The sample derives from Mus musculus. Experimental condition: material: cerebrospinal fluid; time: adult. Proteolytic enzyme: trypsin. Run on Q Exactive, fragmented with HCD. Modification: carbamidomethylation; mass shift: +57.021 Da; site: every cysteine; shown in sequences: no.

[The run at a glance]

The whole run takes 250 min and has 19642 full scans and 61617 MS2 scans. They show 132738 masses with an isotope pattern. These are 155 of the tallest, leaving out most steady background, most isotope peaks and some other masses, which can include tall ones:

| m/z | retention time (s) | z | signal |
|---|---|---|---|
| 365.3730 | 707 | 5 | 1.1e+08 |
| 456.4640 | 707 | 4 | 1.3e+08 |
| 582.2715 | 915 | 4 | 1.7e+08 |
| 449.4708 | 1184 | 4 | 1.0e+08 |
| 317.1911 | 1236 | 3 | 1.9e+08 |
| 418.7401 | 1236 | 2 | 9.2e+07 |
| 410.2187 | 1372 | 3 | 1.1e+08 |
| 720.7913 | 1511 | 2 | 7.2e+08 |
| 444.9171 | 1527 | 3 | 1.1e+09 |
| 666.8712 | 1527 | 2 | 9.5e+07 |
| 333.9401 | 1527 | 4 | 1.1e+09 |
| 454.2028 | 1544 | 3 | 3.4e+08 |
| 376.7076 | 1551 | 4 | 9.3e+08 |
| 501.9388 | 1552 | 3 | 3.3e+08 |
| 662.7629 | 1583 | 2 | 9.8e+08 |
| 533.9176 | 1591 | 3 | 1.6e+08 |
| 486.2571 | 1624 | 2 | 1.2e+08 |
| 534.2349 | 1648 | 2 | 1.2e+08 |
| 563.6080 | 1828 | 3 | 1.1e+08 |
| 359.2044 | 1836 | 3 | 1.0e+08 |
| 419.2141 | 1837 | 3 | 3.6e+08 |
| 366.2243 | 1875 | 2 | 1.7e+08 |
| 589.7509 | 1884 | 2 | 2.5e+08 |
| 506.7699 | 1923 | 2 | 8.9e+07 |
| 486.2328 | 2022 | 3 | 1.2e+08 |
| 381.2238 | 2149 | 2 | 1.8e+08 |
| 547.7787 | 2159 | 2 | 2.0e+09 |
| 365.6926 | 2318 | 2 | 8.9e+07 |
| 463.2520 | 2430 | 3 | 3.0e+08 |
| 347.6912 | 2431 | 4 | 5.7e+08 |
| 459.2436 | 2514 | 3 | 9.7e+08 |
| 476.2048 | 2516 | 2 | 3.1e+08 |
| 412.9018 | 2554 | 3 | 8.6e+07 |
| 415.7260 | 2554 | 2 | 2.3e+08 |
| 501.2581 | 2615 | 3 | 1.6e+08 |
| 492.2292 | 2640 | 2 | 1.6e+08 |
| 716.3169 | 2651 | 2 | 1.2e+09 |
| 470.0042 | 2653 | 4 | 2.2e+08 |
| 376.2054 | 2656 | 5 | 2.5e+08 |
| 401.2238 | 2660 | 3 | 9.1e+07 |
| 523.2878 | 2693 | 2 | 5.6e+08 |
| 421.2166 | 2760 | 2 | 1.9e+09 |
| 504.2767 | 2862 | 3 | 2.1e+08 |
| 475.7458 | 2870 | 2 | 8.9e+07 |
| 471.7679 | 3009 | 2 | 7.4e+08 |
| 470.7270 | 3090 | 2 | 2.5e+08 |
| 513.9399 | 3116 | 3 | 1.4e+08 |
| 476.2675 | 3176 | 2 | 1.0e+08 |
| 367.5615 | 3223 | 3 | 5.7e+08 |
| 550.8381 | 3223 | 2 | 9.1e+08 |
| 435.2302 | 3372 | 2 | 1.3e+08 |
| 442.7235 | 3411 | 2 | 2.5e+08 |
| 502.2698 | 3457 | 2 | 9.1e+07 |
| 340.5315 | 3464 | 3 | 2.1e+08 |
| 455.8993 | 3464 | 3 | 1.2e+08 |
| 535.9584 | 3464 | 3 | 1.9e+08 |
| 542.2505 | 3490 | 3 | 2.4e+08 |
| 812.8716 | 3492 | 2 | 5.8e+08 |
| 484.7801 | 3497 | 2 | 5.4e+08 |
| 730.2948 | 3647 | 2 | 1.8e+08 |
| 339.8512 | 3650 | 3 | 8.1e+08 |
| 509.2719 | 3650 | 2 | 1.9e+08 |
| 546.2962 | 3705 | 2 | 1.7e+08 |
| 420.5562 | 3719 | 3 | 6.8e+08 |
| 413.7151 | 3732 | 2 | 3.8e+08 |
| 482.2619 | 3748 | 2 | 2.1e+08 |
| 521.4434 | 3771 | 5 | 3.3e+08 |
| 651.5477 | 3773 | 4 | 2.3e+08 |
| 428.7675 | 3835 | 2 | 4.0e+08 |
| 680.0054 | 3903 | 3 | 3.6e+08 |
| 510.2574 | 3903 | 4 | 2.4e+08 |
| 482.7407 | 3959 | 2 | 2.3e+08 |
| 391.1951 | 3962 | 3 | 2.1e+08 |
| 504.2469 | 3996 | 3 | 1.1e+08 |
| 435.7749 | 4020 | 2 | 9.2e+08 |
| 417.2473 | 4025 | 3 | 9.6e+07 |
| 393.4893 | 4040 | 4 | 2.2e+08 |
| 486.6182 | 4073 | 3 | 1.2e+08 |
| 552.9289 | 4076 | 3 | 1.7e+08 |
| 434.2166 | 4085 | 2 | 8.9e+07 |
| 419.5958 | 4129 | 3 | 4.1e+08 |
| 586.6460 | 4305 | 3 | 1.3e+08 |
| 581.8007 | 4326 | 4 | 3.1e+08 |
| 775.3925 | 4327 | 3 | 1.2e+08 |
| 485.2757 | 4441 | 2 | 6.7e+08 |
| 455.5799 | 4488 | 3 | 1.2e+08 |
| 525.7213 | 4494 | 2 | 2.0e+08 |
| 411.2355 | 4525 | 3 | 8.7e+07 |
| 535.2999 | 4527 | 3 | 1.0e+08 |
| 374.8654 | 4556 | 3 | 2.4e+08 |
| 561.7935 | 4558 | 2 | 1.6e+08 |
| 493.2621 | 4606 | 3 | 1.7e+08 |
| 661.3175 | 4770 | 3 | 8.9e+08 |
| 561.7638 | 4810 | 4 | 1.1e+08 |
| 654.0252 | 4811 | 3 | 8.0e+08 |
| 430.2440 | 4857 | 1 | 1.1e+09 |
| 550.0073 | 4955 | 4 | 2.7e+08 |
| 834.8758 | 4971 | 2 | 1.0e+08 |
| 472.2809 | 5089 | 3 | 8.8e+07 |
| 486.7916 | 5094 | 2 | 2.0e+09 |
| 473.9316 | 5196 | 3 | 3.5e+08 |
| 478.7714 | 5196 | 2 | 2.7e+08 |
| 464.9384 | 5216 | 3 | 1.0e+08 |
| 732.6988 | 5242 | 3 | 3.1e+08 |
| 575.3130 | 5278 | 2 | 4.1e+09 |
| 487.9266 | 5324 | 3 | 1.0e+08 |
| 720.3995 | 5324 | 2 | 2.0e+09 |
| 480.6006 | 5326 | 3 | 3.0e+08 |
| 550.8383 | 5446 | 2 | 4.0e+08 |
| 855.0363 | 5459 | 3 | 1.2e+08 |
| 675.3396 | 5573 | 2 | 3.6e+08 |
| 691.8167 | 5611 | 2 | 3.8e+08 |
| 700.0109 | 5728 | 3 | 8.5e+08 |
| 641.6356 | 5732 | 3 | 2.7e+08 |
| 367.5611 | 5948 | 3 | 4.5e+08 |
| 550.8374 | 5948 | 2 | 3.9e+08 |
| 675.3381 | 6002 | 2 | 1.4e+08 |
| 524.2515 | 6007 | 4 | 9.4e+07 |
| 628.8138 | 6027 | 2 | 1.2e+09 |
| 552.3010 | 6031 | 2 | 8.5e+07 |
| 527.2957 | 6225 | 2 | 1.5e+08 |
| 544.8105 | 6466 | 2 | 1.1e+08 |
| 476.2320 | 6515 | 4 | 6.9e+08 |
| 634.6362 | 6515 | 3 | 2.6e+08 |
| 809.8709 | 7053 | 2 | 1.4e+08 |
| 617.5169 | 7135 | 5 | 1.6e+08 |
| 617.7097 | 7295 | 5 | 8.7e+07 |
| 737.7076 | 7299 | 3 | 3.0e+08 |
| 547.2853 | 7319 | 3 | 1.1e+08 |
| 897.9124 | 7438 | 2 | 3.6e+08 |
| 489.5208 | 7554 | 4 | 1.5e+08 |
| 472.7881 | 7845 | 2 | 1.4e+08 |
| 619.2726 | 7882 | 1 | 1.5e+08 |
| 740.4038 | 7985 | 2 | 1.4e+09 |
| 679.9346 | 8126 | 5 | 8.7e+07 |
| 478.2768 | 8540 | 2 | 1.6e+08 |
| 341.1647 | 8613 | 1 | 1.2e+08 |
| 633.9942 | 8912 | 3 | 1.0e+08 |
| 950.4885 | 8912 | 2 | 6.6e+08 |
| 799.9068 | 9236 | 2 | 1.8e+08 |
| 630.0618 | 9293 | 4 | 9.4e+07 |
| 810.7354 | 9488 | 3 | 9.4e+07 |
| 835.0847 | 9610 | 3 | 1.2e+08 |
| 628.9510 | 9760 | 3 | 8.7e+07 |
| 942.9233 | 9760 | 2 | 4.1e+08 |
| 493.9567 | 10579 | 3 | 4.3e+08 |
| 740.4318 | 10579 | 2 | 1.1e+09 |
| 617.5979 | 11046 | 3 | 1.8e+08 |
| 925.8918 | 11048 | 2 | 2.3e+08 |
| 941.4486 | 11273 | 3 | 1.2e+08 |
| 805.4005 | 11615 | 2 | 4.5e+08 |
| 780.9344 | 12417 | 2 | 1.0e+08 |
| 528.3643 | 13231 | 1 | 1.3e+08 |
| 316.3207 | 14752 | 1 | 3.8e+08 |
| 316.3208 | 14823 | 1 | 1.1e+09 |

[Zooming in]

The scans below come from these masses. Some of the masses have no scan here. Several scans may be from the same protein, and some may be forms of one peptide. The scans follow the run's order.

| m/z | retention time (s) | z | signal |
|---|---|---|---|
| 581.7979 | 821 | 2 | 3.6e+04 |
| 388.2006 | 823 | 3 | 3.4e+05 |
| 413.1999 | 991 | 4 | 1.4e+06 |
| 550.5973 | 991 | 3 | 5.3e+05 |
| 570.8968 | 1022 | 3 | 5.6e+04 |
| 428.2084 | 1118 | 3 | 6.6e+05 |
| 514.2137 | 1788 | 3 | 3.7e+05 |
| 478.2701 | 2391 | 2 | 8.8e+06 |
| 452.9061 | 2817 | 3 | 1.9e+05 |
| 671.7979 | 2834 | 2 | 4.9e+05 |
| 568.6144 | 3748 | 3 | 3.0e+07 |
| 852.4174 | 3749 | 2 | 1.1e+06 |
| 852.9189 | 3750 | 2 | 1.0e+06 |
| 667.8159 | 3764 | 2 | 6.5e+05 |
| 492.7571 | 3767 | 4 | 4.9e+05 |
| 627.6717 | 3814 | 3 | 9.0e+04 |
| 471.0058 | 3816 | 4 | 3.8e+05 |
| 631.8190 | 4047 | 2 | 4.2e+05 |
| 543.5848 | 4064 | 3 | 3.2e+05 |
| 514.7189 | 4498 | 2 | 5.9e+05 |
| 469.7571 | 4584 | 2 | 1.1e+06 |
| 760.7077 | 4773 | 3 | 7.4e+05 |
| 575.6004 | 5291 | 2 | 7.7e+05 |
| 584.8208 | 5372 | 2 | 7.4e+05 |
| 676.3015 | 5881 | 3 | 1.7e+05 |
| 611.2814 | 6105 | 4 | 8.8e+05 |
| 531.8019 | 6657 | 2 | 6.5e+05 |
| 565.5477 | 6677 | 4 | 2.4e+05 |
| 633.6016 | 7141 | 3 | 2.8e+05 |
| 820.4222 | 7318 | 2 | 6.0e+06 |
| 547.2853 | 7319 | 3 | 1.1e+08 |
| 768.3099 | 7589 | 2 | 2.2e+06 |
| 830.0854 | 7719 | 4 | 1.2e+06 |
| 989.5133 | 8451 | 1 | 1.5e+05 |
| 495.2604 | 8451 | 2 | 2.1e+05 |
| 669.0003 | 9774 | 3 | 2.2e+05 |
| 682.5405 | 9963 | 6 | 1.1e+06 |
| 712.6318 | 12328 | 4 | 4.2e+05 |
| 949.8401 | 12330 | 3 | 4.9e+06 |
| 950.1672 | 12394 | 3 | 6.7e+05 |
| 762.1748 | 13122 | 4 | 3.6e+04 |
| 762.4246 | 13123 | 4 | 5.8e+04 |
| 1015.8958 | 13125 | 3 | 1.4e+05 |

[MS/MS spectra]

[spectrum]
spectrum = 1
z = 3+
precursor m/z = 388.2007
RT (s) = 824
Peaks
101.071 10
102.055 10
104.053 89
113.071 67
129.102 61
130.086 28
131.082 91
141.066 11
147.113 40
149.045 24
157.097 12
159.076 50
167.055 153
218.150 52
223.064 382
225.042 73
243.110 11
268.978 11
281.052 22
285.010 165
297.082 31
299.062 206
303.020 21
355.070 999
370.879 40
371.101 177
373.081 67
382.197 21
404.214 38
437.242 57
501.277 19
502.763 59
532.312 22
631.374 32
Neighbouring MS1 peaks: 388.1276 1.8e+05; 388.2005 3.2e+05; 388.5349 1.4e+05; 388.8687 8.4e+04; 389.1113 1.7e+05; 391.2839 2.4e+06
Peptide: GTMNQVKGEAK
ID confidence: confident, 99%
Source protein: Apolipoprotein D (Apod, P51910)
Assignments: 101.071 (imm Q); 102.055 (imm E); 104.053 (imm M); 129.102 (y1-H2O); 130.086 (y1-NH3); 131.082 (a2); 141.066 (b2-H2O); 147.113 (y1); 159.076 (b2); 218.150 (y2); 382.197 (p-H2O^3+); 404.214 (y4); 437.242 (y8^2+); 502.763 (y9^2+); 532.312 (y5); 631.374 (y6)

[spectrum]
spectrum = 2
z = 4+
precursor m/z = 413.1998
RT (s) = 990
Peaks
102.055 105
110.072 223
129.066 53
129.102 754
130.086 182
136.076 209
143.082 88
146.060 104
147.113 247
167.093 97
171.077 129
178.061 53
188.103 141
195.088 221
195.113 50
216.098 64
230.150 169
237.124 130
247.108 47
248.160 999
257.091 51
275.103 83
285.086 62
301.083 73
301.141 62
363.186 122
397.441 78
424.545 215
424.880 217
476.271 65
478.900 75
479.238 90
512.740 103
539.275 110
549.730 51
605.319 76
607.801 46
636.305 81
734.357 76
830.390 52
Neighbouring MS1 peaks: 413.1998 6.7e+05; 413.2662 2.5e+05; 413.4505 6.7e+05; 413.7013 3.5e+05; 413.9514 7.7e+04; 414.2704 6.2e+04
Peptide: NTYGHGSAKEEIDTK
ID confidence: confident, 99%
Source protein: Complement component C7 (C7, D3YXF5)
Assignments: 102.055 (imm E); 110.072 (imm H); 129.102 (y1-H2O); 130.086 (y1-NH3); 136.076 (imm Y); 147.113 (y1); 167.093 (int. GH-CO); 188.103 (a2); 195.088 (int. GH); 216.098 (b2); 230.150 (y2-H2O); 248.160 (y2); 363.186 (y3); 424.545 (y12^3+); 424.880 (y12^3+ isotope); 476.271 (y4); 478.900 (y13^3+); 479.238 (y13^3+ isotope); 539.275 (y10^2+); 605.319 (y5); 607.801 (y11^2+); 734.357 (y6)

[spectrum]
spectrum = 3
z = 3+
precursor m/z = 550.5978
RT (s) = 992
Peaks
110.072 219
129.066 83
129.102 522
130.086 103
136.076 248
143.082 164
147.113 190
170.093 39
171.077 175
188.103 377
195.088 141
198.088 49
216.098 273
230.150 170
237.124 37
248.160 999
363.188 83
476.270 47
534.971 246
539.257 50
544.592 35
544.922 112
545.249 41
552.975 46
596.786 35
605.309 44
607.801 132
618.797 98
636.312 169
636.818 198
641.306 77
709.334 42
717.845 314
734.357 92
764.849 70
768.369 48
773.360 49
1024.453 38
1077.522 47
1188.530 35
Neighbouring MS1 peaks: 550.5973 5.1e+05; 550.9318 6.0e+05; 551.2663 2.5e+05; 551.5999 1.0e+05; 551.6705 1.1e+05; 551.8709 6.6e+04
Same neutral mass as scan 2, at another charge and at about the same time. Recurring here: that scan's b2, y1, y2, y3, y4, y5, y6 and y11^2+.
Peptide: NTYGHGSAKEEIDTK
ID confidence: confident, 99%
Source protein: Complement component C7 (C7, D3YXF5)
Assignments: 110.072 (imm H); 129.102 (y1-H2O); 130.086 (y1-NH3); 136.076 (imm Y); 147.113 (y1); 188.103 (a2); 195.088 (int. GH); 198.088 (b2-H2O); 216.098 (b2); 230.150 (y2-H2O); 248.160 (y2); 363.188 (y3); 476.270 (y4); 544.592 (p-H2O^3+); 544.922 (p-NH3^3+); 605.309 (y5); 607.801 (y11^2+); 636.312 (y12^2+); 636.818 (y12^2+ isotope); 709.334 (y13-NH3^2+); 717.845 (y13^2+); 734.357 (y6); 768.369 (y14^2+)

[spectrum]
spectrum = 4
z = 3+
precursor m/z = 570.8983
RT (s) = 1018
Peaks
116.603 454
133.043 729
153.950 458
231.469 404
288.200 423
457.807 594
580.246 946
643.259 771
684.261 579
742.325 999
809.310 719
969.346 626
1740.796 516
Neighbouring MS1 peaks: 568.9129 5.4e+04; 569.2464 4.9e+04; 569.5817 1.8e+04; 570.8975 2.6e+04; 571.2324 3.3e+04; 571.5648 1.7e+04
Peptide: RPDGCGVCGGDGSTCR
ID confidence: probable, 90%
Source protein: ADAMTS-like protein 4 (Adamtsl4, Q80T21)
Assignments: 133.043 (imm C(cam)); 580.246 (y5); 643.259 (b6); 742.325 (b7); 809.310 (y8); 969.346 (y9)

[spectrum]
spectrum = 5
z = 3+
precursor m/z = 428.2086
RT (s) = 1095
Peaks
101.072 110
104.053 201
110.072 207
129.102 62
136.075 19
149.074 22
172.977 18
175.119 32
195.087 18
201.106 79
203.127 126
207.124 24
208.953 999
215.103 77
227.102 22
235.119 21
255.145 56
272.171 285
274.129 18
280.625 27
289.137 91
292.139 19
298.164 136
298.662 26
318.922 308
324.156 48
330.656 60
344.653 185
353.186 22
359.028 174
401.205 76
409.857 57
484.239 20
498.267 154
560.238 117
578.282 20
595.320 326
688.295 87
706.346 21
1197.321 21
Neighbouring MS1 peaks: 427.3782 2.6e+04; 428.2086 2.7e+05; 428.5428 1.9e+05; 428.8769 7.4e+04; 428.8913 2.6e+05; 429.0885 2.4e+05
Peptide: HGPHMQPPEPR
ID confidence: confident, 99%
Source protein: ADAMTS-like protein 4 (Adamtsl4, Q80T21)
Assignments: 101.072 (imm Q); 104.053 (imm M); 110.072 (imm H); 175.119 (y1); 195.087 (b2); 207.124 (int. PH-CO); 215.103 (b4^2+); 227.102 (int. PE); 235.119 (int. PH); 255.145 (y2-NH3); 272.171 (y2); 274.129 (b3-H2O); 280.625 (b5^2+); 292.139 (b3); 298.164 (y5^2+); 324.156 (int. PPE); 344.653 (b6^2+); 353.186 (y6-H2O^2+); 498.267 (y4); 560.238 (b5); 595.320 (y5); 688.295 (b6); 706.346 (y6-NH3)

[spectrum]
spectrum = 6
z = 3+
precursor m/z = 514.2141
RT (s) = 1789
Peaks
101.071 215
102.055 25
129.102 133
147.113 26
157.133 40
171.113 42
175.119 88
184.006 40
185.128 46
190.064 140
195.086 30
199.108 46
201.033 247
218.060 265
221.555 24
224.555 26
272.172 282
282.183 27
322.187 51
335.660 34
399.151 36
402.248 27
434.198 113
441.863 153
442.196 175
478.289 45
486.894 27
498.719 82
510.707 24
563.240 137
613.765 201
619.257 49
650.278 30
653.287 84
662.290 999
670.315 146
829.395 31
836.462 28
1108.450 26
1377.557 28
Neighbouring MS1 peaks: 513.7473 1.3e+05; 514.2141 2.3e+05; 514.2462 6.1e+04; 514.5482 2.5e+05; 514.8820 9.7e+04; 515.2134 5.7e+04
Peptide: GCPTEEGCGDRFR
ID confidence: confident, 99%
Source protein: Complement component C7 (C7, D3YXF5)
Assignments: 102.055 (imm E); 171.113 (int. PT-CO); 175.119 (y1); 190.064 (a2); 199.108 (int. PT); 218.060 (b2); 322.187 (y2); 434.198 (y7^2+); 441.863 (y11^3+); 442.196 (y11^3+ isotope); 478.289 (y3); 498.719 (y8^2+); 563.240 (y9^2+); 613.765 (y10^2+); 653.287 (y11-H2O^2+); 662.290 (y11^2+); 1108.450 (y9-NH3)

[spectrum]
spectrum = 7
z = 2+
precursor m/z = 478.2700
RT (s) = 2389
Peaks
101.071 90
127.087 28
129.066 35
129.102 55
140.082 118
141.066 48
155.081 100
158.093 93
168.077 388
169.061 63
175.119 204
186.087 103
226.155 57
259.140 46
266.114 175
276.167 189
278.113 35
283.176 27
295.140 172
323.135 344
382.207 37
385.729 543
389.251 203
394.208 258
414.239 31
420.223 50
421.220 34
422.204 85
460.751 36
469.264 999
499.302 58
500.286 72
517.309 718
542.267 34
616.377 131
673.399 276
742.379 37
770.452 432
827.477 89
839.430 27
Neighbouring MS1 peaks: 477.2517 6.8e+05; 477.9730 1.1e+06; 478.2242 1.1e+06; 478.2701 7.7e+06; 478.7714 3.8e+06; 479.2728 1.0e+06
Peptide: QGPGVQITR
ID confidence: confident, 99%
Source protein: VPS10 domain-containing receptor SorCS2 (Sorcs2, Q9EPR5)
Assignments: 101.071 (a1); 127.087 (int. GP-CO); 155.081 (int. GP); 158.093 (a2); 168.077 (b2-H2O); 169.061 (b2-NH3); 175.119 (y1); 186.087 (b2); 259.140 (y2-NH3); 266.114 (b3-NH3); 276.167 (y2); 323.135 (b4-NH3); 382.207 (int. PGVQ); 385.729 (y7^2+); 389.251 (y3); 414.239 (y8^2+); 421.220 (b5-H2O); 422.204 (b5-NH3); 469.264 (p-H2O^2+); 499.302 (y4-H2O); 500.286 (y4-NH3); 517.309 (y4); 616.377 (y5); 673.399 (y6); 770.452 (y7); 827.477 (y8)

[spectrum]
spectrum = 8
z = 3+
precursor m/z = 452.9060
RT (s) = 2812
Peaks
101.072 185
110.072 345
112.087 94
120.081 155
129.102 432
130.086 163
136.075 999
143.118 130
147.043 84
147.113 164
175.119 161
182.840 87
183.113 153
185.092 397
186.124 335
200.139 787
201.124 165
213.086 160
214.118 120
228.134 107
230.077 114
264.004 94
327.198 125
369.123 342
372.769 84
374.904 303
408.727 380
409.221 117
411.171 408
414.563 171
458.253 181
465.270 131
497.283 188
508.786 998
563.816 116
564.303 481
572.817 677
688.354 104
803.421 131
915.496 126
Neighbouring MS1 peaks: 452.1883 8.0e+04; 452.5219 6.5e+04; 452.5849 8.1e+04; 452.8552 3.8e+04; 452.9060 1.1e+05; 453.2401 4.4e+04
Peptide: DPQSLYRPQPR
ID confidence: confident, 99%
Source protein: ADAMTS-like protein 4 (Adamtsl4, Q80T21)
Assignments: 101.072 (imm Q); 112.087 (imm R-NH3); 136.075 (imm Y); 175.119 (y1); 183.113 (int. SL-H2O); 185.092 (a2); 201.124 (int. SL); 213.086 (b2); 327.198 (y5^2+); 408.727 (y6^2+); 414.563 (y10^3+); 465.270 (y7^2+); 497.283 (y4); 508.786 (y8^2+); 563.816 (y9-H2O^2+); 564.303 (y9-NH3^2+); 572.817 (y9^2+)

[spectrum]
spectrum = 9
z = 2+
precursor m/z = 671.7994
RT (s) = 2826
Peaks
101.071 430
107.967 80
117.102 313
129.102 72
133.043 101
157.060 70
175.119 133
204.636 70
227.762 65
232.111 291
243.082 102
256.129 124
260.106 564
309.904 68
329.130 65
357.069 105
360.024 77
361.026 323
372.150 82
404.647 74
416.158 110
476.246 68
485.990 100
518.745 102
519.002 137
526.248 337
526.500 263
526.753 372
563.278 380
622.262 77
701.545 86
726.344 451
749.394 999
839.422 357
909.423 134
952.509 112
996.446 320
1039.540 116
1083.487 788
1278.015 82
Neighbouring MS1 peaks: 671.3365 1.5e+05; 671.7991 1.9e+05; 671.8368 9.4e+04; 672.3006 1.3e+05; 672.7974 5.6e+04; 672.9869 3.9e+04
Peptide: VCSSCPAGTFTR
ID confidence: confident, 99%
Source protein: Tumor necrosis factor receptor superfamily member 21 (Tnfrsf21, Q9EPU5)
Assignments: 133.043 (imm C(cam)); 175.119 (y1); 232.111 (a2); 260.106 (b2); 329.130 (b3-H2O); 416.158 (b4-H2O); 622.262 (y11^2+); 749.394 (y7); 909.423 (y8); 996.446 (y9); 1083.487 (y10)
Probable second peptide in the scan: SSQSLLYSSNQK (2+), giving 476.246 (y4); 563.278 (y5); 726.344 (y6); 839.422 (y7); 952.509 (y8); 1039.540 (y9)

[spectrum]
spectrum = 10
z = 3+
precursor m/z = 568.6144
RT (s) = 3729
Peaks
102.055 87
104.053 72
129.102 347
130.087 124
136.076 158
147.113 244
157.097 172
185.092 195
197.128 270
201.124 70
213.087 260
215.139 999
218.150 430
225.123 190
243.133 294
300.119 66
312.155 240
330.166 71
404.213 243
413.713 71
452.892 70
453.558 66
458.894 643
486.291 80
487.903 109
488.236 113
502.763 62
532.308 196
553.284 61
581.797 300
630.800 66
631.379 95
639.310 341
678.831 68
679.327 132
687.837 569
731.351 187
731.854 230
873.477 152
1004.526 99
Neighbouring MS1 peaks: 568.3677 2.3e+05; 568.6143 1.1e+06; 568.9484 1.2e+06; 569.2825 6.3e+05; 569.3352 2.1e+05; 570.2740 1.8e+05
Compared with scan 1, this peptide measures about 541.24 Da heavier. Recurring here: that scan's y1, y2, y4, y5, y6 and y9^2+.
Peptide: ELSPDGTMNQVKGEAK
ID confidence: confident, 99%
Source protein: Apolipoprotein D (Apod, P51910)
Assignments: 102.055 (a1); 104.053 (imm M); 129.102 (y1-H2O); 130.087 (y1-NH3); 147.113 (y1); 157.097 (int. SP-CO); 185.092 (int. SP); 201.124 (y2-NH3); 213.087 (int. PD); 215.139 (a2); 218.150 (y2); 225.123 (b2-H2O); 243.133 (b2); 300.119 (int. SPD); 312.155 (b3-H2O); 330.166 (b3); 404.213 (y4); 458.894 (y13^3+); 487.903 (y14^3+); 488.236 (y14^3+ isotope); 502.763 (y9^2+); 532.308 (y5); 553.284 (y10^2+); 581.797 (y11^2+); 630.800 (y12-NH3^2+); 631.379 (y6); 639.310 (y12^2+); 678.831 (y13-H2O^2+); 679.327 (b13^2+); 687.837 (y13^2+); 731.351 (y14^2+); 731.854 (y14^2+ isotope); 873.477 (y8); 1004.526 (y9)

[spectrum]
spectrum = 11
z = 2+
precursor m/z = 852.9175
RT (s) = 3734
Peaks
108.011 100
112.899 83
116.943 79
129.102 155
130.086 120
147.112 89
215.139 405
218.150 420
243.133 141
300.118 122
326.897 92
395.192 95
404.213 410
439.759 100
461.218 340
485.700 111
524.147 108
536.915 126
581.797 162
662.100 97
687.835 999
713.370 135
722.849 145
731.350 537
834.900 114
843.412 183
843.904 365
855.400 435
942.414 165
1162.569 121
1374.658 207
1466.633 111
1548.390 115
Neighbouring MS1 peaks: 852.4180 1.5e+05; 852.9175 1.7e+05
Peptide: ELSPDGTMNQVKGEAK via the M+1 peak
ID confidence: probable, 90%
Source protein: Apolipoprotein D (Apod, P51910)
Assignments: 129.102 (y1-H2O); 130.086 (y1-NH3); 147.112 (y1); 215.139 (a2); 218.150 (y2); 243.133 (b2); 300.118 (int. SPD); 404.213 (y4); 581.797 (y11^2+); 687.835 (y13^2+); 731.350 (y14^2+); 843.412 (p-H2O^2+); 843.904 (p-NH3^2+); 1374.658 (y13)

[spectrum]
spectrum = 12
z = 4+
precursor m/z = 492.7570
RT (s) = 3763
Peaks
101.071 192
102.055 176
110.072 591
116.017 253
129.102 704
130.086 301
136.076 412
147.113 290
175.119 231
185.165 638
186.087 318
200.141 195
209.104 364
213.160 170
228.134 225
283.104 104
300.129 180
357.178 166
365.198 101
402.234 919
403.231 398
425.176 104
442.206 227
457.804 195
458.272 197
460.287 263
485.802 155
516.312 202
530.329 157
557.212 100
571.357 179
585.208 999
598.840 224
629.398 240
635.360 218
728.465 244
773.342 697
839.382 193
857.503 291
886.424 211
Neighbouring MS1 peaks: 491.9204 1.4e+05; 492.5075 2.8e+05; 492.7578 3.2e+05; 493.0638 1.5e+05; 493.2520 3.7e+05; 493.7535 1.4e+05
Peptide: AHTDCLGQNLEVVKPGTK via the M+1 peak
ID confidence: confident, 99%
Source protein: Tumor necrosis factor receptor superfamily member 21 (Tnfrsf21, Q9EPU5)
Assignments: 101.071 (imm Q); 102.055 (imm E); 110.072 (imm H); 129.102 (y1-H2O); 130.086 (y1-NH3); 147.113 (y1); 186.087 (int. GQ); 200.141 (int. NL-CO); 209.104 (b2); 228.134 (int. NL); 300.129 (int. GQN); 357.178 (int. NLE); 402.234 (y4); 425.176 (b4); 485.802 (y9^2+); 530.329 (y5); 557.212 (a5); 585.208 (b5); 629.398 (y6); 635.360 (y12^2+); 728.465 (y7); 857.503 (y8)

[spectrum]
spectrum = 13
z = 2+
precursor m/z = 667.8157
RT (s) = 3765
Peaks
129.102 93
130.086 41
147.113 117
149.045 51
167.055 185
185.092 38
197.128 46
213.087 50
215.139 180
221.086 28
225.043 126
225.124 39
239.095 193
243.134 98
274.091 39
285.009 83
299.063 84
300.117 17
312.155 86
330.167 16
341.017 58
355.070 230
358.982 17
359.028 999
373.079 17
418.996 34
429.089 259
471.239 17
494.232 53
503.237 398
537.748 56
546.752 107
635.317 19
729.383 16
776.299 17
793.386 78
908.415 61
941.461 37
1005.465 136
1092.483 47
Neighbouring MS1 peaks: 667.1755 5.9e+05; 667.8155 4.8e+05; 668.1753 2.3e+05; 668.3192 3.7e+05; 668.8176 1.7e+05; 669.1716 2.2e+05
Against scan 10, this peptide measures about 369.20 Da lighter. Shared peaks include that scan's b2, b3 and y1. Shifted by that mass, divided by the ion's charge: that scan's y9 to 635.317 (y5 here), y13^2+ to 503.237 (y9^2+ here), y14^2+ to 546.752 (y10^2+ here).
Peptide: ELSPDGTM[Oxidation]NQVK
ID confidence: confident, 99%
Source protein: Apolipoprotein D (Apod, P51910)
Assignments: 129.102 (y1-H2O); 130.086 (y1-NH3); 147.113 (y1); 215.139 (a2); 225.124 (b2-H2O); 243.134 (b2); 300.117 (int. SPD); 312.155 (b3-H2O); 330.167 (b3); 471.239 (y9-CH4SO^2+); 494.232 (y9-H2O^2+); 503.237 (y9^2+); 537.748 (y10-H2O^2+); 546.752 (y10^2+); 635.317 (y5); 729.383 (y7-CH4SO); 793.386 (y7); 908.415 (y8); 1005.465 (y9)

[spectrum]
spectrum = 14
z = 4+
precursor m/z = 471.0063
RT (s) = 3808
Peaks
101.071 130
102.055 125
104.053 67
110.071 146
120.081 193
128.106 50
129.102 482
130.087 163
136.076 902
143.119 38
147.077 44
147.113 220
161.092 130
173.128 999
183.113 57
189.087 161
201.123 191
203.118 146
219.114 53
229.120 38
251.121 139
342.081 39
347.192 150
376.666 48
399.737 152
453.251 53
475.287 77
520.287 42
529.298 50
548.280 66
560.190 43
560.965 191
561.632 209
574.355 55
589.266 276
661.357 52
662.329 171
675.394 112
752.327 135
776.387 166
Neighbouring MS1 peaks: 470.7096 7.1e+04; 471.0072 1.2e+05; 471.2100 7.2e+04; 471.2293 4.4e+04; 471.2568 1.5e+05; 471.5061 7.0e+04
Peptide: TVVRYELDTETVKAEK
ID confidence: probable, 90%
Source protein: Myocilin (Myoc, O70624)
Assignments: 102.055 (imm E); 129.102 (y1-H2O); 130.087 (y1-NH3); 136.076 (imm Y); 147.113 (y1); 173.128 (a2); 183.113 (b2-H2O); 201.123 (b2); 229.120 (int. LD); 347.192 (y3); 453.251 (y8^2+); 475.287 (y4); 548.280 (int. VRYE); 560.965 (y14^3+); 574.355 (y5)

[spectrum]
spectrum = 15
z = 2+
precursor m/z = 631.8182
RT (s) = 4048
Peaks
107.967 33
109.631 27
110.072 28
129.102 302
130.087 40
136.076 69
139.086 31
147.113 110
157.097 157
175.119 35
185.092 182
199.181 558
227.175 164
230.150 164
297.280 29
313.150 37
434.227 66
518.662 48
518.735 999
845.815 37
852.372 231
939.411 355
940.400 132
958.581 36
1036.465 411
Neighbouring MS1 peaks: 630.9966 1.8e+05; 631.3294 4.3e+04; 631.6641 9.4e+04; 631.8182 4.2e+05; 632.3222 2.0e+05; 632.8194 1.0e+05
Peptide: LLPSSMEATGEK
ID confidence: probable, 90%
Source protein: Tumor necrosis factor receptor superfamily member 21 (Tnfrsf21, Q9EPU5)
Assignments: 129.102 (y1-H2O); 130.087 (y1-NH3); 147.113 (y1); 157.097 (int. PS-CO); 185.092 (int. PS); 199.181 (a2); 227.175 (b2); 434.227 (y4); 518.735 (y10^2+); 852.372 (y8); 939.411 (y9); 1036.465 (y10)

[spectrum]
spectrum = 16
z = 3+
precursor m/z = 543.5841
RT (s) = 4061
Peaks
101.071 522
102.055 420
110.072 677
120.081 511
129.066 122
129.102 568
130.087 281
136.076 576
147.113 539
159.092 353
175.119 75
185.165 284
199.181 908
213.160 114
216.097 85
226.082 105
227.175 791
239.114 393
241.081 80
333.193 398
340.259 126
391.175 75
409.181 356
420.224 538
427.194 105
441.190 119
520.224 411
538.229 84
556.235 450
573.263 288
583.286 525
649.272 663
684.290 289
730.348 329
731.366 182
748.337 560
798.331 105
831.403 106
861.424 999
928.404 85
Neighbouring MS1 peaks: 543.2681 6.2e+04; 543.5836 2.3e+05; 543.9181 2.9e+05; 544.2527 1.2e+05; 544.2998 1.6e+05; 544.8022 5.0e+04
Peptide: HTSTEQNTFYSWK
ID confidence: confident, 99%
Source protein: Complement component C7 (C7, D3YXF5)
Assignments: 101.071 (imm Q); 102.055 (imm E); 110.072 (imm H); 120.081 (imm F); 129.102 (y1-H2O); 130.087 (y1-NH3); 136.076 (imm Y); 147.113 (y1); 159.092 (imm W); 216.097 (int. NT); 239.114 (b2); 333.193 (y2); 409.181 (b4-H2O); 420.224 (y3); 427.194 (b4); 441.190 (b8-H2O^2+); 538.229 (b5-H2O); 556.235 (b5); 583.286 (y4); 684.290 (b6); 730.348 (y5); 798.331 (b7); 831.403 (y6)

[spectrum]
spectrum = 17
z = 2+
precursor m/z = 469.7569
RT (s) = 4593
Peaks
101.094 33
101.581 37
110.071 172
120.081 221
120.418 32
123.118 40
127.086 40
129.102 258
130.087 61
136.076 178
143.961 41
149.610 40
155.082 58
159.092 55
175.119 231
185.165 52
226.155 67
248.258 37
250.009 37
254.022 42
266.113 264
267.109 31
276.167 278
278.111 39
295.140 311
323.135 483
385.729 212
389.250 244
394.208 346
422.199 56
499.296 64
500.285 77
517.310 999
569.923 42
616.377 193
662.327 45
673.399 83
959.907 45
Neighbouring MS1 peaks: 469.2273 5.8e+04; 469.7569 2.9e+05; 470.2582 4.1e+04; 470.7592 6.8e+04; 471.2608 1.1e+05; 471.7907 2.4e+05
Against scan 7, this peptide measures about 17.03 Da lighter. The peaks in common include scan 7's y1, y2, y3, y4, y5, y6 and y7^2+.
Peptide: [Gln->pyro-Glu]-QGPGVQITR
ID confidence: confident, 99%
Source protein: VPS10 domain-containing receptor SorCS2 (Sorcs2, Q9EPR5)
Assignments: 127.086 (int. GP-CO); 155.082 (int. GP); 175.119 (y1); 266.113 (b3); 276.167 (y2); 295.140 (a4); 323.135 (b4); 385.729 (y7^2+); 389.250 (y3); 394.208 (a5); 422.199 (b5); 499.296 (y4-H2O); 500.285 (y4-NH3); 517.310 (y4); 616.377 (y5); 673.399 (y6)

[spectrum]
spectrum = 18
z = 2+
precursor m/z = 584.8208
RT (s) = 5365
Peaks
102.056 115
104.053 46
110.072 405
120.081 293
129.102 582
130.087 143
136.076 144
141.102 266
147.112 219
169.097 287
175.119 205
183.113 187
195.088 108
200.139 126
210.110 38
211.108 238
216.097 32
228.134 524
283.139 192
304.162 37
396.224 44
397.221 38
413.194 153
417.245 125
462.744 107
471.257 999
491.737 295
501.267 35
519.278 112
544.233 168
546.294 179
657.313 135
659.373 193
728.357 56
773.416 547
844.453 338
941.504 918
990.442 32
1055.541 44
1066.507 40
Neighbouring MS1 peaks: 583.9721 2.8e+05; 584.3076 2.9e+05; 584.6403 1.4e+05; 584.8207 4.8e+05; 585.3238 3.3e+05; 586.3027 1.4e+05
Peptide: LNPANLELER
ID confidence: confident, 99%
Source protein: Myocilin (Myoc, O70624)
Assignments: 102.056 (imm E); 141.102 (int. PA-CO); 169.097 (int. PA); 175.119 (y1); 200.139 (a2); 211.108 (b2-NH3); 228.134 (b2); 283.139 (int. NPA); 304.162 (y2); 396.224 (b4); 417.245 (y3); 462.744 (y8-NH3^2+); 471.257 (y8^2+); 519.278 (y9-H2O^2+); 546.294 (y4); 659.373 (y5); 773.416 (y6); 844.453 (y7); 941.504 (y8); 1055.541 (y9)
Probable second peptide in the scan: HGAFMLAFDLKDEKK (3+), giving 147.112 (y1); 195.088 (b2); 413.194 (b4); 544.233 (b5); 657.313 (b6); 728.357 (b7)

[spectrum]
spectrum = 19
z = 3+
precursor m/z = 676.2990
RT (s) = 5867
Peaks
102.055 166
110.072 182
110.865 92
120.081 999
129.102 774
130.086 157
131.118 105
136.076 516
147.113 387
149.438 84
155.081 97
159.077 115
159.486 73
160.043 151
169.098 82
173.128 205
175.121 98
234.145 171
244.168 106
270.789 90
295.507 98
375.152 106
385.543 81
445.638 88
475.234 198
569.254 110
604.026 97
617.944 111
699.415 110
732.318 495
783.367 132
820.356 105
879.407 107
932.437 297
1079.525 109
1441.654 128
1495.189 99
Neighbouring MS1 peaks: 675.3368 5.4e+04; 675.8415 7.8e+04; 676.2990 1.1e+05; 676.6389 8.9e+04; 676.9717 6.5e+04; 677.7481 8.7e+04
Peptide: KSCVPSCFETVYDGYSK
ID confidence: probable, 90%
Source protein: Ly-6/neurotoxin-like protein 1 (Lynx1, P0DP60)
Assignments: 102.055 (imm E); 120.081 (imm F); 129.102 (y1-H2O); 130.086 (y1-NH3); 136.076 (imm Y); 147.113 (y1); 234.145 (y2); 475.234 (b4); 569.254 (y5); 732.318 (y6); 932.437 (y8)

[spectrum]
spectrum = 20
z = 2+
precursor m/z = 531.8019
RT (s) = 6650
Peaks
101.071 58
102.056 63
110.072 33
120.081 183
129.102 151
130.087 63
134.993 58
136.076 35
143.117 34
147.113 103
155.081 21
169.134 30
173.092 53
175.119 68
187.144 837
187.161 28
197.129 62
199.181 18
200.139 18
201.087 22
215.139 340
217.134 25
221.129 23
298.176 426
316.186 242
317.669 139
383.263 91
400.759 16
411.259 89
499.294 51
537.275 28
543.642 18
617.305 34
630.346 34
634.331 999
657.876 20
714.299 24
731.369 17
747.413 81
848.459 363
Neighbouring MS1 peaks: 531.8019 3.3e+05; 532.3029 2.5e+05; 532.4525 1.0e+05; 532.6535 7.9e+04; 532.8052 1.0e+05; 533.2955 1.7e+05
Peptide: TLTIPFTNR
ID confidence: confident, 99%
Source protein: Myocilin (Myoc, O70624)
Assignments: 120.081 (imm F); 175.119 (y1); 187.144 (a2); 197.129 (b2-H2O); 215.139 (b2); 298.176 (b3-H2O); 316.186 (b3); 317.669 (y5^2+); 411.259 (b4-H2O); 537.275 (y4); 617.305 (y5-NH3); 634.331 (y5); 747.413 (y6); 848.459 (y7)

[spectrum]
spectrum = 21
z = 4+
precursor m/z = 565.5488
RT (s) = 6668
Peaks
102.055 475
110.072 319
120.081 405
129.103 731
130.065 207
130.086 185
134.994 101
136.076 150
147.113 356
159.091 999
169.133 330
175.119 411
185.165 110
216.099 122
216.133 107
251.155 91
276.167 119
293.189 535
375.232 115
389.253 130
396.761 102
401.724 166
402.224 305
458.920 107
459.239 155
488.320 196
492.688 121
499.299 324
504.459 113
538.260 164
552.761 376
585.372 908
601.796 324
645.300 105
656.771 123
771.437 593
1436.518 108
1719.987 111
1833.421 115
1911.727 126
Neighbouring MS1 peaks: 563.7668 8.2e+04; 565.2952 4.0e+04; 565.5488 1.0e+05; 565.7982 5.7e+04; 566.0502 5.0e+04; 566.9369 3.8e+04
Peptide: SKEGDKGCGALVWVGEPVTLR via the M+1 peak
ID confidence: probable, 90%
Source protein: Myocilin (Myoc, O70624)
Assignments: 102.055 (imm E); 159.091 (imm W); 175.119 (y1); 216.133 (b2); 293.189 (y5^2+); 389.253 (y3); 488.320 (y4); 585.372 (y5); 601.796 (b12^2+); 771.437 (y7)

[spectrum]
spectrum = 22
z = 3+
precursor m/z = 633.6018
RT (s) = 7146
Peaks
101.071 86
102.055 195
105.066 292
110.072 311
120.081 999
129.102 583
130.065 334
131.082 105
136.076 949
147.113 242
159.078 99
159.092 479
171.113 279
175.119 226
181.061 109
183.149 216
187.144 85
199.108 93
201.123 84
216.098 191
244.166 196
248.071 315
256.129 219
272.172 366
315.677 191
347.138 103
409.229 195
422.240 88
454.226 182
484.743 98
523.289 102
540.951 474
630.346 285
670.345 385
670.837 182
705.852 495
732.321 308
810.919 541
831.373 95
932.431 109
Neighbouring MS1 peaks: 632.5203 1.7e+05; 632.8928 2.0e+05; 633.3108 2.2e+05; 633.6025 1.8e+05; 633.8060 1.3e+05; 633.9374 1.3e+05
Compared with scan 19, this peptide measures about 128.09 Da lighter. The peaks in common include scan 19's y1, y6 and y8. Shifted by that mass: that scan's b4 to 347.138 (b3 here).
Peptide: SCVPSCFETVYDGYSK
ID confidence: confident, 99%
Source protein: Ly-6/neurotoxin-like protein 1 (Lynx1, P0DP60)
Assignments: 102.055 (imm E); 120.081 (imm F); 129.102 (y1-H2O); 136.076 (imm Y); 147.113 (y1); 199.108 (y3^2+); 248.071 (b2); 347.138 (b3); 454.226 (y4); 732.321 (y6); 831.373 (y7); 932.431 (y8)

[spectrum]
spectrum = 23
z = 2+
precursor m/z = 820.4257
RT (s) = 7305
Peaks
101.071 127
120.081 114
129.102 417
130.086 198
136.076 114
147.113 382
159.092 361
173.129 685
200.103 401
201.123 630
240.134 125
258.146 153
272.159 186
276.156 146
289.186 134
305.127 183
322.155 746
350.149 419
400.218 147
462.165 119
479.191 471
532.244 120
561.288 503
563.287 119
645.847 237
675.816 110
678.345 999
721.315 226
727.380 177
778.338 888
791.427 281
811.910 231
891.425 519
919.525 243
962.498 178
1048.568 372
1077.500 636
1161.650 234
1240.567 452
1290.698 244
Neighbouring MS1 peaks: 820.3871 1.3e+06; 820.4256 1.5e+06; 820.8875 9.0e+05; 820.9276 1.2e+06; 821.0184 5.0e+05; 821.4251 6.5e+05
Peptide: WYEIEKIPASFEK
ID confidence: confident, 99%
Source protein: Apolipoprotein D (Apod, P51910)
Assignments: 120.081 (imm F); 129.102 (y1-H2O); 130.086 (y1-NH3); 136.076 (imm Y); 147.113 (y1); 159.092 (imm W); 258.146 (y2-H2O); 276.156 (y2); 322.155 (a2); 350.149 (b2); 479.191 (b3); 563.287 (y5-H2O); 645.847 (y11^2+); 678.345 (y6); 721.315 (b5); 727.380 (y12^2+); 791.427 (y7); 811.910 (p-NH3^2+); 919.525 (y8); 962.498 (b7); 1048.568 (y9); 1161.650 (y10); 1290.698 (y11)
Probable second peptide in the scan: SIAQYWLGCPTSEK (2+), giving 201.123 (b2); 272.159 (b3); 400.218 (b4); 561.288 (y5); 778.338 (y7); 891.425 (y8); 1077.500 (y9); 1240.567 (y10)

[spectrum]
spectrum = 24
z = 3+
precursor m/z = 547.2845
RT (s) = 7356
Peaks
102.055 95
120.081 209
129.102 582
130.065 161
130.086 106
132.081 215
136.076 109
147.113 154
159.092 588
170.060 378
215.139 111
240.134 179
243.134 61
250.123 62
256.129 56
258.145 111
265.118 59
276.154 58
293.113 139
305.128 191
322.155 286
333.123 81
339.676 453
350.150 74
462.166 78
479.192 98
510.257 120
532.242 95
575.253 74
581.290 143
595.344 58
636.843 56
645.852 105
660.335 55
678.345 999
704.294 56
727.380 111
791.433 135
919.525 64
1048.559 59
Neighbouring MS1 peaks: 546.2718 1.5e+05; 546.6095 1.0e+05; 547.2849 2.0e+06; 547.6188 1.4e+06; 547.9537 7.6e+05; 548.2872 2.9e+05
Same neutral mass as scan 23, in a different charge state. Shared peaks include that scan's y1, y2, y6, y7, y8, y9, y11^2+ and y12^2+.
Peptide: WYEIEKIPASFEK
ID confidence: confident, 99%
Source protein: Apolipoprotein D (Apod, P51910)
Assignments: 102.055 (imm E); 120.081 (imm F); 129.102 (y1-H2O); 130.086 (y1-NH3); 136.076 (imm Y); 147.113 (y1); 159.092 (imm W); 215.139 (int. EI-CO); 243.134 (int. EI); 256.129 (int. PAS); 258.145 (y2-H2O); 265.118 (int. YE-CO); 276.154 (y2); 293.113 (int. YE); 322.155 (a2); 339.676 (y6^2+); 350.150 (b2); 479.192 (b3); 510.257 (y4); 532.242 (int. PASFE); 581.290 (y5); 636.843 (y11-H2O^2+); 645.852 (y11^2+); 660.335 (y6-H2O); 678.345 (y6); 727.380 (y12^2+); 791.433 (y7); 919.525 (y8); 1048.559 (y9)

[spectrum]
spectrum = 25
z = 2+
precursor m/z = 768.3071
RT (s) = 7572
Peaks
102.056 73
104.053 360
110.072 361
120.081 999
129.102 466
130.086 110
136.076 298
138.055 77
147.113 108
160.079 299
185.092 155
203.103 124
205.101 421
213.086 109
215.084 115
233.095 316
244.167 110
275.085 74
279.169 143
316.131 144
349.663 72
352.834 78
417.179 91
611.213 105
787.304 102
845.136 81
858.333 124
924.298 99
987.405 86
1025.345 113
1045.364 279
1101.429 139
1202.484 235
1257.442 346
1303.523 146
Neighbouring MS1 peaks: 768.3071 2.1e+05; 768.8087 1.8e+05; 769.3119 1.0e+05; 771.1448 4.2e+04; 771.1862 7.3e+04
Peptide: MTTTDQANCPDFL + a sodium ion in place of a proton (+21.982 Da) (site open)
ID confidence: probable, 90%
Source protein: Apolipoprotein D (Apod, P51910)
Assignments: 104.053 (imm M); 120.081 (imm F); 185.092 (int. TT-H2O); 203.103 (int. TT); 205.101 (a2); 215.084 (b2-H2O); 233.095 (b2); 279.169 (y2); 316.131 (b3-H2O); 417.179 (b4-H2O); 787.304 (y6); 858.333 (y7); 1101.429 (y9); 1202.484 (y10); 1257.442 (b11); 1303.523 (y11)

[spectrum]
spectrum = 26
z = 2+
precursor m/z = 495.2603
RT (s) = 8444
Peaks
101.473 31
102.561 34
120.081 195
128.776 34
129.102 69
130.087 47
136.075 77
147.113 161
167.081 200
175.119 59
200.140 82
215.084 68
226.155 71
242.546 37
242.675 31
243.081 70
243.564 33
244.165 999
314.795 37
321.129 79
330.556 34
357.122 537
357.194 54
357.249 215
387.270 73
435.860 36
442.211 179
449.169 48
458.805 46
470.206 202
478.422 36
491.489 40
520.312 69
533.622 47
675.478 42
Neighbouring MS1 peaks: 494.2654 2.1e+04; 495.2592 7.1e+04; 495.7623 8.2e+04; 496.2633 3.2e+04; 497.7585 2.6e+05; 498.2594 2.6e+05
Peptide: [Gln->pyro-Glu]-QMNLYIPK
ID confidence: confident, 99%
Source protein: Corticosteroid-binding globulin (Serpina6, Q06770)
Assignments: 129.102 (y1-H2O); 130.087 (y1-NH3); 136.075 (imm Y); 147.113 (y1); 215.084 (a2); 226.155 (y2-H2O); 243.081 (b2); 244.165 (y2); 357.122 (b3); 357.249 (y3); 442.211 (a4); 470.206 (b4); 520.312 (y4)

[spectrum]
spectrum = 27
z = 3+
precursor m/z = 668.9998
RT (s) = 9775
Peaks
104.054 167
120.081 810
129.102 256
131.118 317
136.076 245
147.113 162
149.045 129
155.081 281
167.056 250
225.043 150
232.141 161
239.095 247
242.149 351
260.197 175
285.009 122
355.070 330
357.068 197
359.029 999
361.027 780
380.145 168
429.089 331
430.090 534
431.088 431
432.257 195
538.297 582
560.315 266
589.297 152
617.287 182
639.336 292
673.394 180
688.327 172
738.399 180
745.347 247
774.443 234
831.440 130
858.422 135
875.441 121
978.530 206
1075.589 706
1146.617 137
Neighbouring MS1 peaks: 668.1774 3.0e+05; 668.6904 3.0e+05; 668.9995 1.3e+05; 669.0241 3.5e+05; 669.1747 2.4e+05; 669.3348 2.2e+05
Peptide: KLFAWDNFNMVTYDIK
ID confidence: probable, 90%
Source protein: Myocilin (Myoc, O70624)
Assignments: 104.054 (imm M); 120.081 (imm F); 129.102 (y1-H2O); 136.076 (imm Y); 147.113 (y1); 260.197 (y2); 380.145 (int. TYD); 639.336 (y5); 738.399 (y6); 858.422 (b7-NH3); 875.441 (b7)
Probable second peptide in the scan: LQPDSGFLAPGFTLQTVGR (3+), giving 232.141 (y2); 242.149 (b2); 432.257 (y4); 560.315 (y5); 745.347 (b7); 774.443 (y7); 1075.589 (y10)

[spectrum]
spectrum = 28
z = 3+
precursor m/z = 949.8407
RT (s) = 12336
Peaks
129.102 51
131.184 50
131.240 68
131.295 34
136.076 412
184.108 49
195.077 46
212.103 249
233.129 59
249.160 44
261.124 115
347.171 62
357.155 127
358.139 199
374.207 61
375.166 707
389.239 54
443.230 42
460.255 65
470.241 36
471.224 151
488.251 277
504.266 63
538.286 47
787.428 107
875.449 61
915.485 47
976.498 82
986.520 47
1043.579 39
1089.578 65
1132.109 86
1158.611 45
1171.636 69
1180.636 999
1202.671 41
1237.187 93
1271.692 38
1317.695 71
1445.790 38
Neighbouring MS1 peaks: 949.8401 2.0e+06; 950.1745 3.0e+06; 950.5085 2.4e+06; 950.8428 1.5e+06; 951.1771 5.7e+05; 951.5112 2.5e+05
Peptide: NPYLPPETITYLKDILTSNGIDIEK
ID confidence: confident, 99%
Source protein: Apolipoprotein D (Apod, P51910)
Assignments: 129.102 (y1-H2O); 136.076 (imm Y); 184.108 (a2); 195.077 (b2-NH3); 212.103 (b2); 233.129 (int. PY-CO); 261.124 (int. PY); 347.171 (a3); 357.155 (b3-H2O); 358.139 (b3-NH3); 374.207 (int. PYL); 375.166 (b3); 389.239 (y3); 460.255 (a4); 470.241 (b4-H2O); 471.224 (b4-NH3); 488.251 (b4); 504.266 (y4); 538.286 (int. PPETI); 875.449 (y8); 976.498 (y9); 1089.578 (y10); 1132.109 (y20^2+); 1171.636 (y21-H2O^2+); 1180.636 (y21^2+); 1202.671 (y11); 1237.187 (y22^2+); 1317.695 (y12); 1445.790 (y13)

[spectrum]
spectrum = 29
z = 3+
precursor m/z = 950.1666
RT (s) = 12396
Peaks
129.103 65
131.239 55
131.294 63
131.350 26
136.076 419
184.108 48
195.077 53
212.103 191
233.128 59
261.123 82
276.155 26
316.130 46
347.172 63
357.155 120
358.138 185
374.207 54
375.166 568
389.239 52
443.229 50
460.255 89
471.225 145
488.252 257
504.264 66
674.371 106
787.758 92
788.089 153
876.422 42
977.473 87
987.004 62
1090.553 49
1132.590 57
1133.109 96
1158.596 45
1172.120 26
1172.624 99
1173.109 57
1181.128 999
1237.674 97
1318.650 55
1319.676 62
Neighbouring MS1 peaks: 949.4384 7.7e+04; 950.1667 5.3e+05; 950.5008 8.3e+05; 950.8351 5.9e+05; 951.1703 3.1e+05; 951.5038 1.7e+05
Compared with scan 28, this peptide measures about 0.98 Da heavier. The peaks in common include that scan's b2, b3, b4, y3 and y4. Shifted by that mass, divided by the ion's charge: that scan's y8 to 876.422, y9 to 977.473, y10 to 1090.553, y12 to 1318.650, y20^2+ to 1132.590.
Peptide: NPYLPPETITYLKDILTSN[Deamidated]GIDIEK
ID confidence: probable, 95%
Source protein: Apolipoprotein D (Apod, P51910)
Assignments: 129.103 (y1-H2O); 136.076 (imm Y); 184.108 (a2); 195.077 (b2-NH3); 212.103 (b2); 233.128 (int. PY-CO); 261.123 (int. PY); 276.155 (y2); 347.172 (a3); 357.155 (b3-H2O); 358.138 (b3-NH3); 374.207 (int. PYL); 375.166 (b3); 389.239 (y3); 460.255 (a4); 471.225 (b4-NH3); 488.252 (b4); 504.264 (y4); 674.371 (y6); 876.422 (y8); 977.473 (y9); 1090.553 (y10); 1132.590 (y20^2+); 1172.120 (y21-H2O^2+); 1172.624 (y21-NH3^2+); 1173.109 (b21^2+); 1181.128 (y21^2+); 1237.674 (y22^2+); 1318.650 (y12)

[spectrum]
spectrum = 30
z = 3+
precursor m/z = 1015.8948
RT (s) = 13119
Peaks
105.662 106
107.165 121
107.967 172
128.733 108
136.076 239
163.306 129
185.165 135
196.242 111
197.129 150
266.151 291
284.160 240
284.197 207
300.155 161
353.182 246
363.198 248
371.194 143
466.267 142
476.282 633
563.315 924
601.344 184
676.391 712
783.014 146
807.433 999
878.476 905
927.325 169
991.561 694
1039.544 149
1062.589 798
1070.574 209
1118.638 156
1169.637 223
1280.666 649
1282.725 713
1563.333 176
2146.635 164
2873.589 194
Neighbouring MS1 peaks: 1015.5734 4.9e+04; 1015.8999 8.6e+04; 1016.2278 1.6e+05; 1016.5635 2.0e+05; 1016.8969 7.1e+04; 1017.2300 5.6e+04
Peptide: LVALNSDKNTLISPVSISMALAMLSLSTR
ID confidence: probable, 90%
Source protein: Corticosteroid-binding globulin (Serpina6, Q06770)
Assignments: 185.165 (a2); 197.129 (int. PV); 266.151 (int. SPV-H2O); 284.160 (int. SPV); 284.197 (b3); 363.198 (y3); 371.194 (int. SPVS); 476.282 (y4); 563.315 (y5); 676.391 (y6); 807.433 (y7); 878.476 (y8); 991.561 (y9); 1039.544 (b10-NH3); 1062.589 (y10); 1169.637 (b11); 1280.666 (y12); 1282.725 (b12)

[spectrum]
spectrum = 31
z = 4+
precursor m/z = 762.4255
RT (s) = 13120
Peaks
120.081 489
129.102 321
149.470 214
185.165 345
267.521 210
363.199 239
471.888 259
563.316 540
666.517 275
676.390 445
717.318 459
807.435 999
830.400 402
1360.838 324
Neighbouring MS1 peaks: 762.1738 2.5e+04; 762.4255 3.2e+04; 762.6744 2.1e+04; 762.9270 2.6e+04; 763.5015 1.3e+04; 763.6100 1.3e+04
Peptide: LVALNSDKNTLISPVSISMALAMLSLSTR via the M+1 peak
ID confidence: possible, 60%
Lower-ranked matches: something else - possible, 40%
Source protein: Corticosteroid-binding globulin (Serpina6, Q06770), if the peptide is right
Assignments: 185.165 (a2); 363.199 (y3); 563.316 (y5); 676.390 (y6); 807.435 (y7)

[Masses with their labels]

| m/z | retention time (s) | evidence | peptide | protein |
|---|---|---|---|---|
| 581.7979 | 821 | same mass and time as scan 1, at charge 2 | GTMNQVKGEAK | Apod |
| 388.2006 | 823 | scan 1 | GTMNQVKGEAK | Apod |
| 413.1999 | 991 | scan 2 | NTYGHGSAKEEIDTK | C7 |
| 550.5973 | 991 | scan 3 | NTYGHGSAKEEIDTK | C7 |
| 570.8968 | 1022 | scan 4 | RPDGCGVCGGDGSTCR | Adamtsl4 |
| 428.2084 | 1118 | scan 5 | HGPHMQPPEPR | Adamtsl4 |
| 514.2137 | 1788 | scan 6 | GCPTEEGCGDRFR | C7 |
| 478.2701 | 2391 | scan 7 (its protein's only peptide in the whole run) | QGPGVQITR | Sorcs2 (rests on one peptide) |
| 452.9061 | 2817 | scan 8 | DPQSLYRPQPR | Adamtsl4 |
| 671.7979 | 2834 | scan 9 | VCSSCPAGTFTR | Tnfrsf21 |
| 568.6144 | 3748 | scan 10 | ELSPDGTMNQVKGEAK | Apod |
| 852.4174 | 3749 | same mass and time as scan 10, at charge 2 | ELSPDGTMNQVKGEAK | Apod |
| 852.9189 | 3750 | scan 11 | ELSPDGTMNQVKGEAK via the M+1 peak | Apod |
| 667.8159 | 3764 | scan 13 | ELSPDGTM[Oxidation]NQVK | Apod |
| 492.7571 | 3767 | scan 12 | AHTDCLGQNLEVVKPGTK via the M+1 peak | Tnfrsf21 |
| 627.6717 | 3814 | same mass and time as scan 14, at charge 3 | TVVRYELDTETVKAEK | Myoc |
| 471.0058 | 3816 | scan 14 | TVVRYELDTETVKAEK | Myoc |
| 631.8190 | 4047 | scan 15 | LLPSSMEATGEK | Tnfrsf21 |
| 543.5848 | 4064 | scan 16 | HTSTEQNTFYSWK | C7 |
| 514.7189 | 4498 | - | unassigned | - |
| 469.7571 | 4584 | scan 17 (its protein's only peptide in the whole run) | [Gln->pyro-Glu]-QGPGVQITR | Sorcs2 (rests on one peptide) |
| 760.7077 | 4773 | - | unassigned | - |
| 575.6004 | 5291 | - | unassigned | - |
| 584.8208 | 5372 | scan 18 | LNPANLELER | Myoc |
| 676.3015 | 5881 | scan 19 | KSCVPSCFETVYDGYSK | Lynx1 |
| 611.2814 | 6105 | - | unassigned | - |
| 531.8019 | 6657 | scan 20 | TLTIPFTNR | Myoc |
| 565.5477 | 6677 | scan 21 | SKEGDKGCGALVWVGEPVTLR via the M+1 peak | Myoc |
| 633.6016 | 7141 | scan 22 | SCVPSCFETVYDGYSK | Lynx1 |
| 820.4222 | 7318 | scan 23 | WYEIEKIPASFEK | Apod |
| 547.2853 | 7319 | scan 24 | WYEIEKIPASFEK | Apod |
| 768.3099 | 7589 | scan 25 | MTTTDQANCPDFL and a sodium ion in place of a proton (+21.982 Da), position not fixed by the fragments | Apod |
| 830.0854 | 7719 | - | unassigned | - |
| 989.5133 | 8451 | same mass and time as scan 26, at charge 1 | [Gln->pyro-Glu]-QMNLYIPK | Serpina6 |
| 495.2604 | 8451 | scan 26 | [Gln->pyro-Glu]-QMNLYIPK | Serpina6 |
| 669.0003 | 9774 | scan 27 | KLFAWDNFNMVTYDIK | Myoc |
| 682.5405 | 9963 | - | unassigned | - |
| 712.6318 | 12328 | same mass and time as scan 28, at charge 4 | NPYLPPETITYLKDILTSNGIDIEK | Apod |
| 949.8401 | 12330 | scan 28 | NPYLPPETITYLKDILTSNGIDIEK | Apod |
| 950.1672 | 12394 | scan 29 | NPYLPPETITYLKDILTSN[Deamidated]GIDIEK | Apod |
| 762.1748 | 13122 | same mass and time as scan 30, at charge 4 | LVALNSDKNTLISPVSISMALAMLSLSTR | Serpina6 |
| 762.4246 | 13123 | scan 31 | LVALNSDKNTLISPVSISMALAMLSLSTR via the M+1 peak (uncertain) | Serpina6, if the peptide is right |
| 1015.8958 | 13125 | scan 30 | LVALNSDKNTLISPVSISMALAMLSLSTR | Serpina6 |

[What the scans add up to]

- Scans 1, 10, 11, 13, 23, 24, 25, 28 and 29: 6 peptides of Apolipoprotein D (Apod, P51910). These scans cover residues 46-58, 80-95 and 152-189 of its 189 residues.
- Scans 2, 3, 6 and 16: 3 peptides of Complement component C7 (C7, D3YXF5). These scans cover residues 78-90, 209-221 and 229-243 of its 845 residues.
- Scans 4, 5 and 8: 3 peptides of ADAMTS-like protein 4 (Adamtsl4, Q80T21). These scans cover residues 103-113, 199-209 and 434-449 of its 1036 residues.
- Scans 9, 12 and 15: 3 peptides of Tumor necrosis factor receptor superfamily member 21 (Tnfrsf21, Q9EPU5). These scans cover residues 87-98, 188-205 and 312-323 of its 655 residues.
- Scans 14, 18, 20, 21 and 27: 5 peptides of Myocilin (Myoc, O70624). These scans cover residues 224-244, 329-344, 392-401, 448-456 and 471-486 of its 490 residues.
- Scans 19 and 22: 2 peptides of Ly-6/neurotoxin-like protein 1 (Lynx1, P0DP60). These scans cover residues 62-78 of its 116 residues.
- Scans 26 and 30: 2 peptides of Corticosteroid-binding globulin (Serpina6, Q06770). These scans cover residues 49-77 and 289-296 of its 397 residues. Scan 31 may belong here too.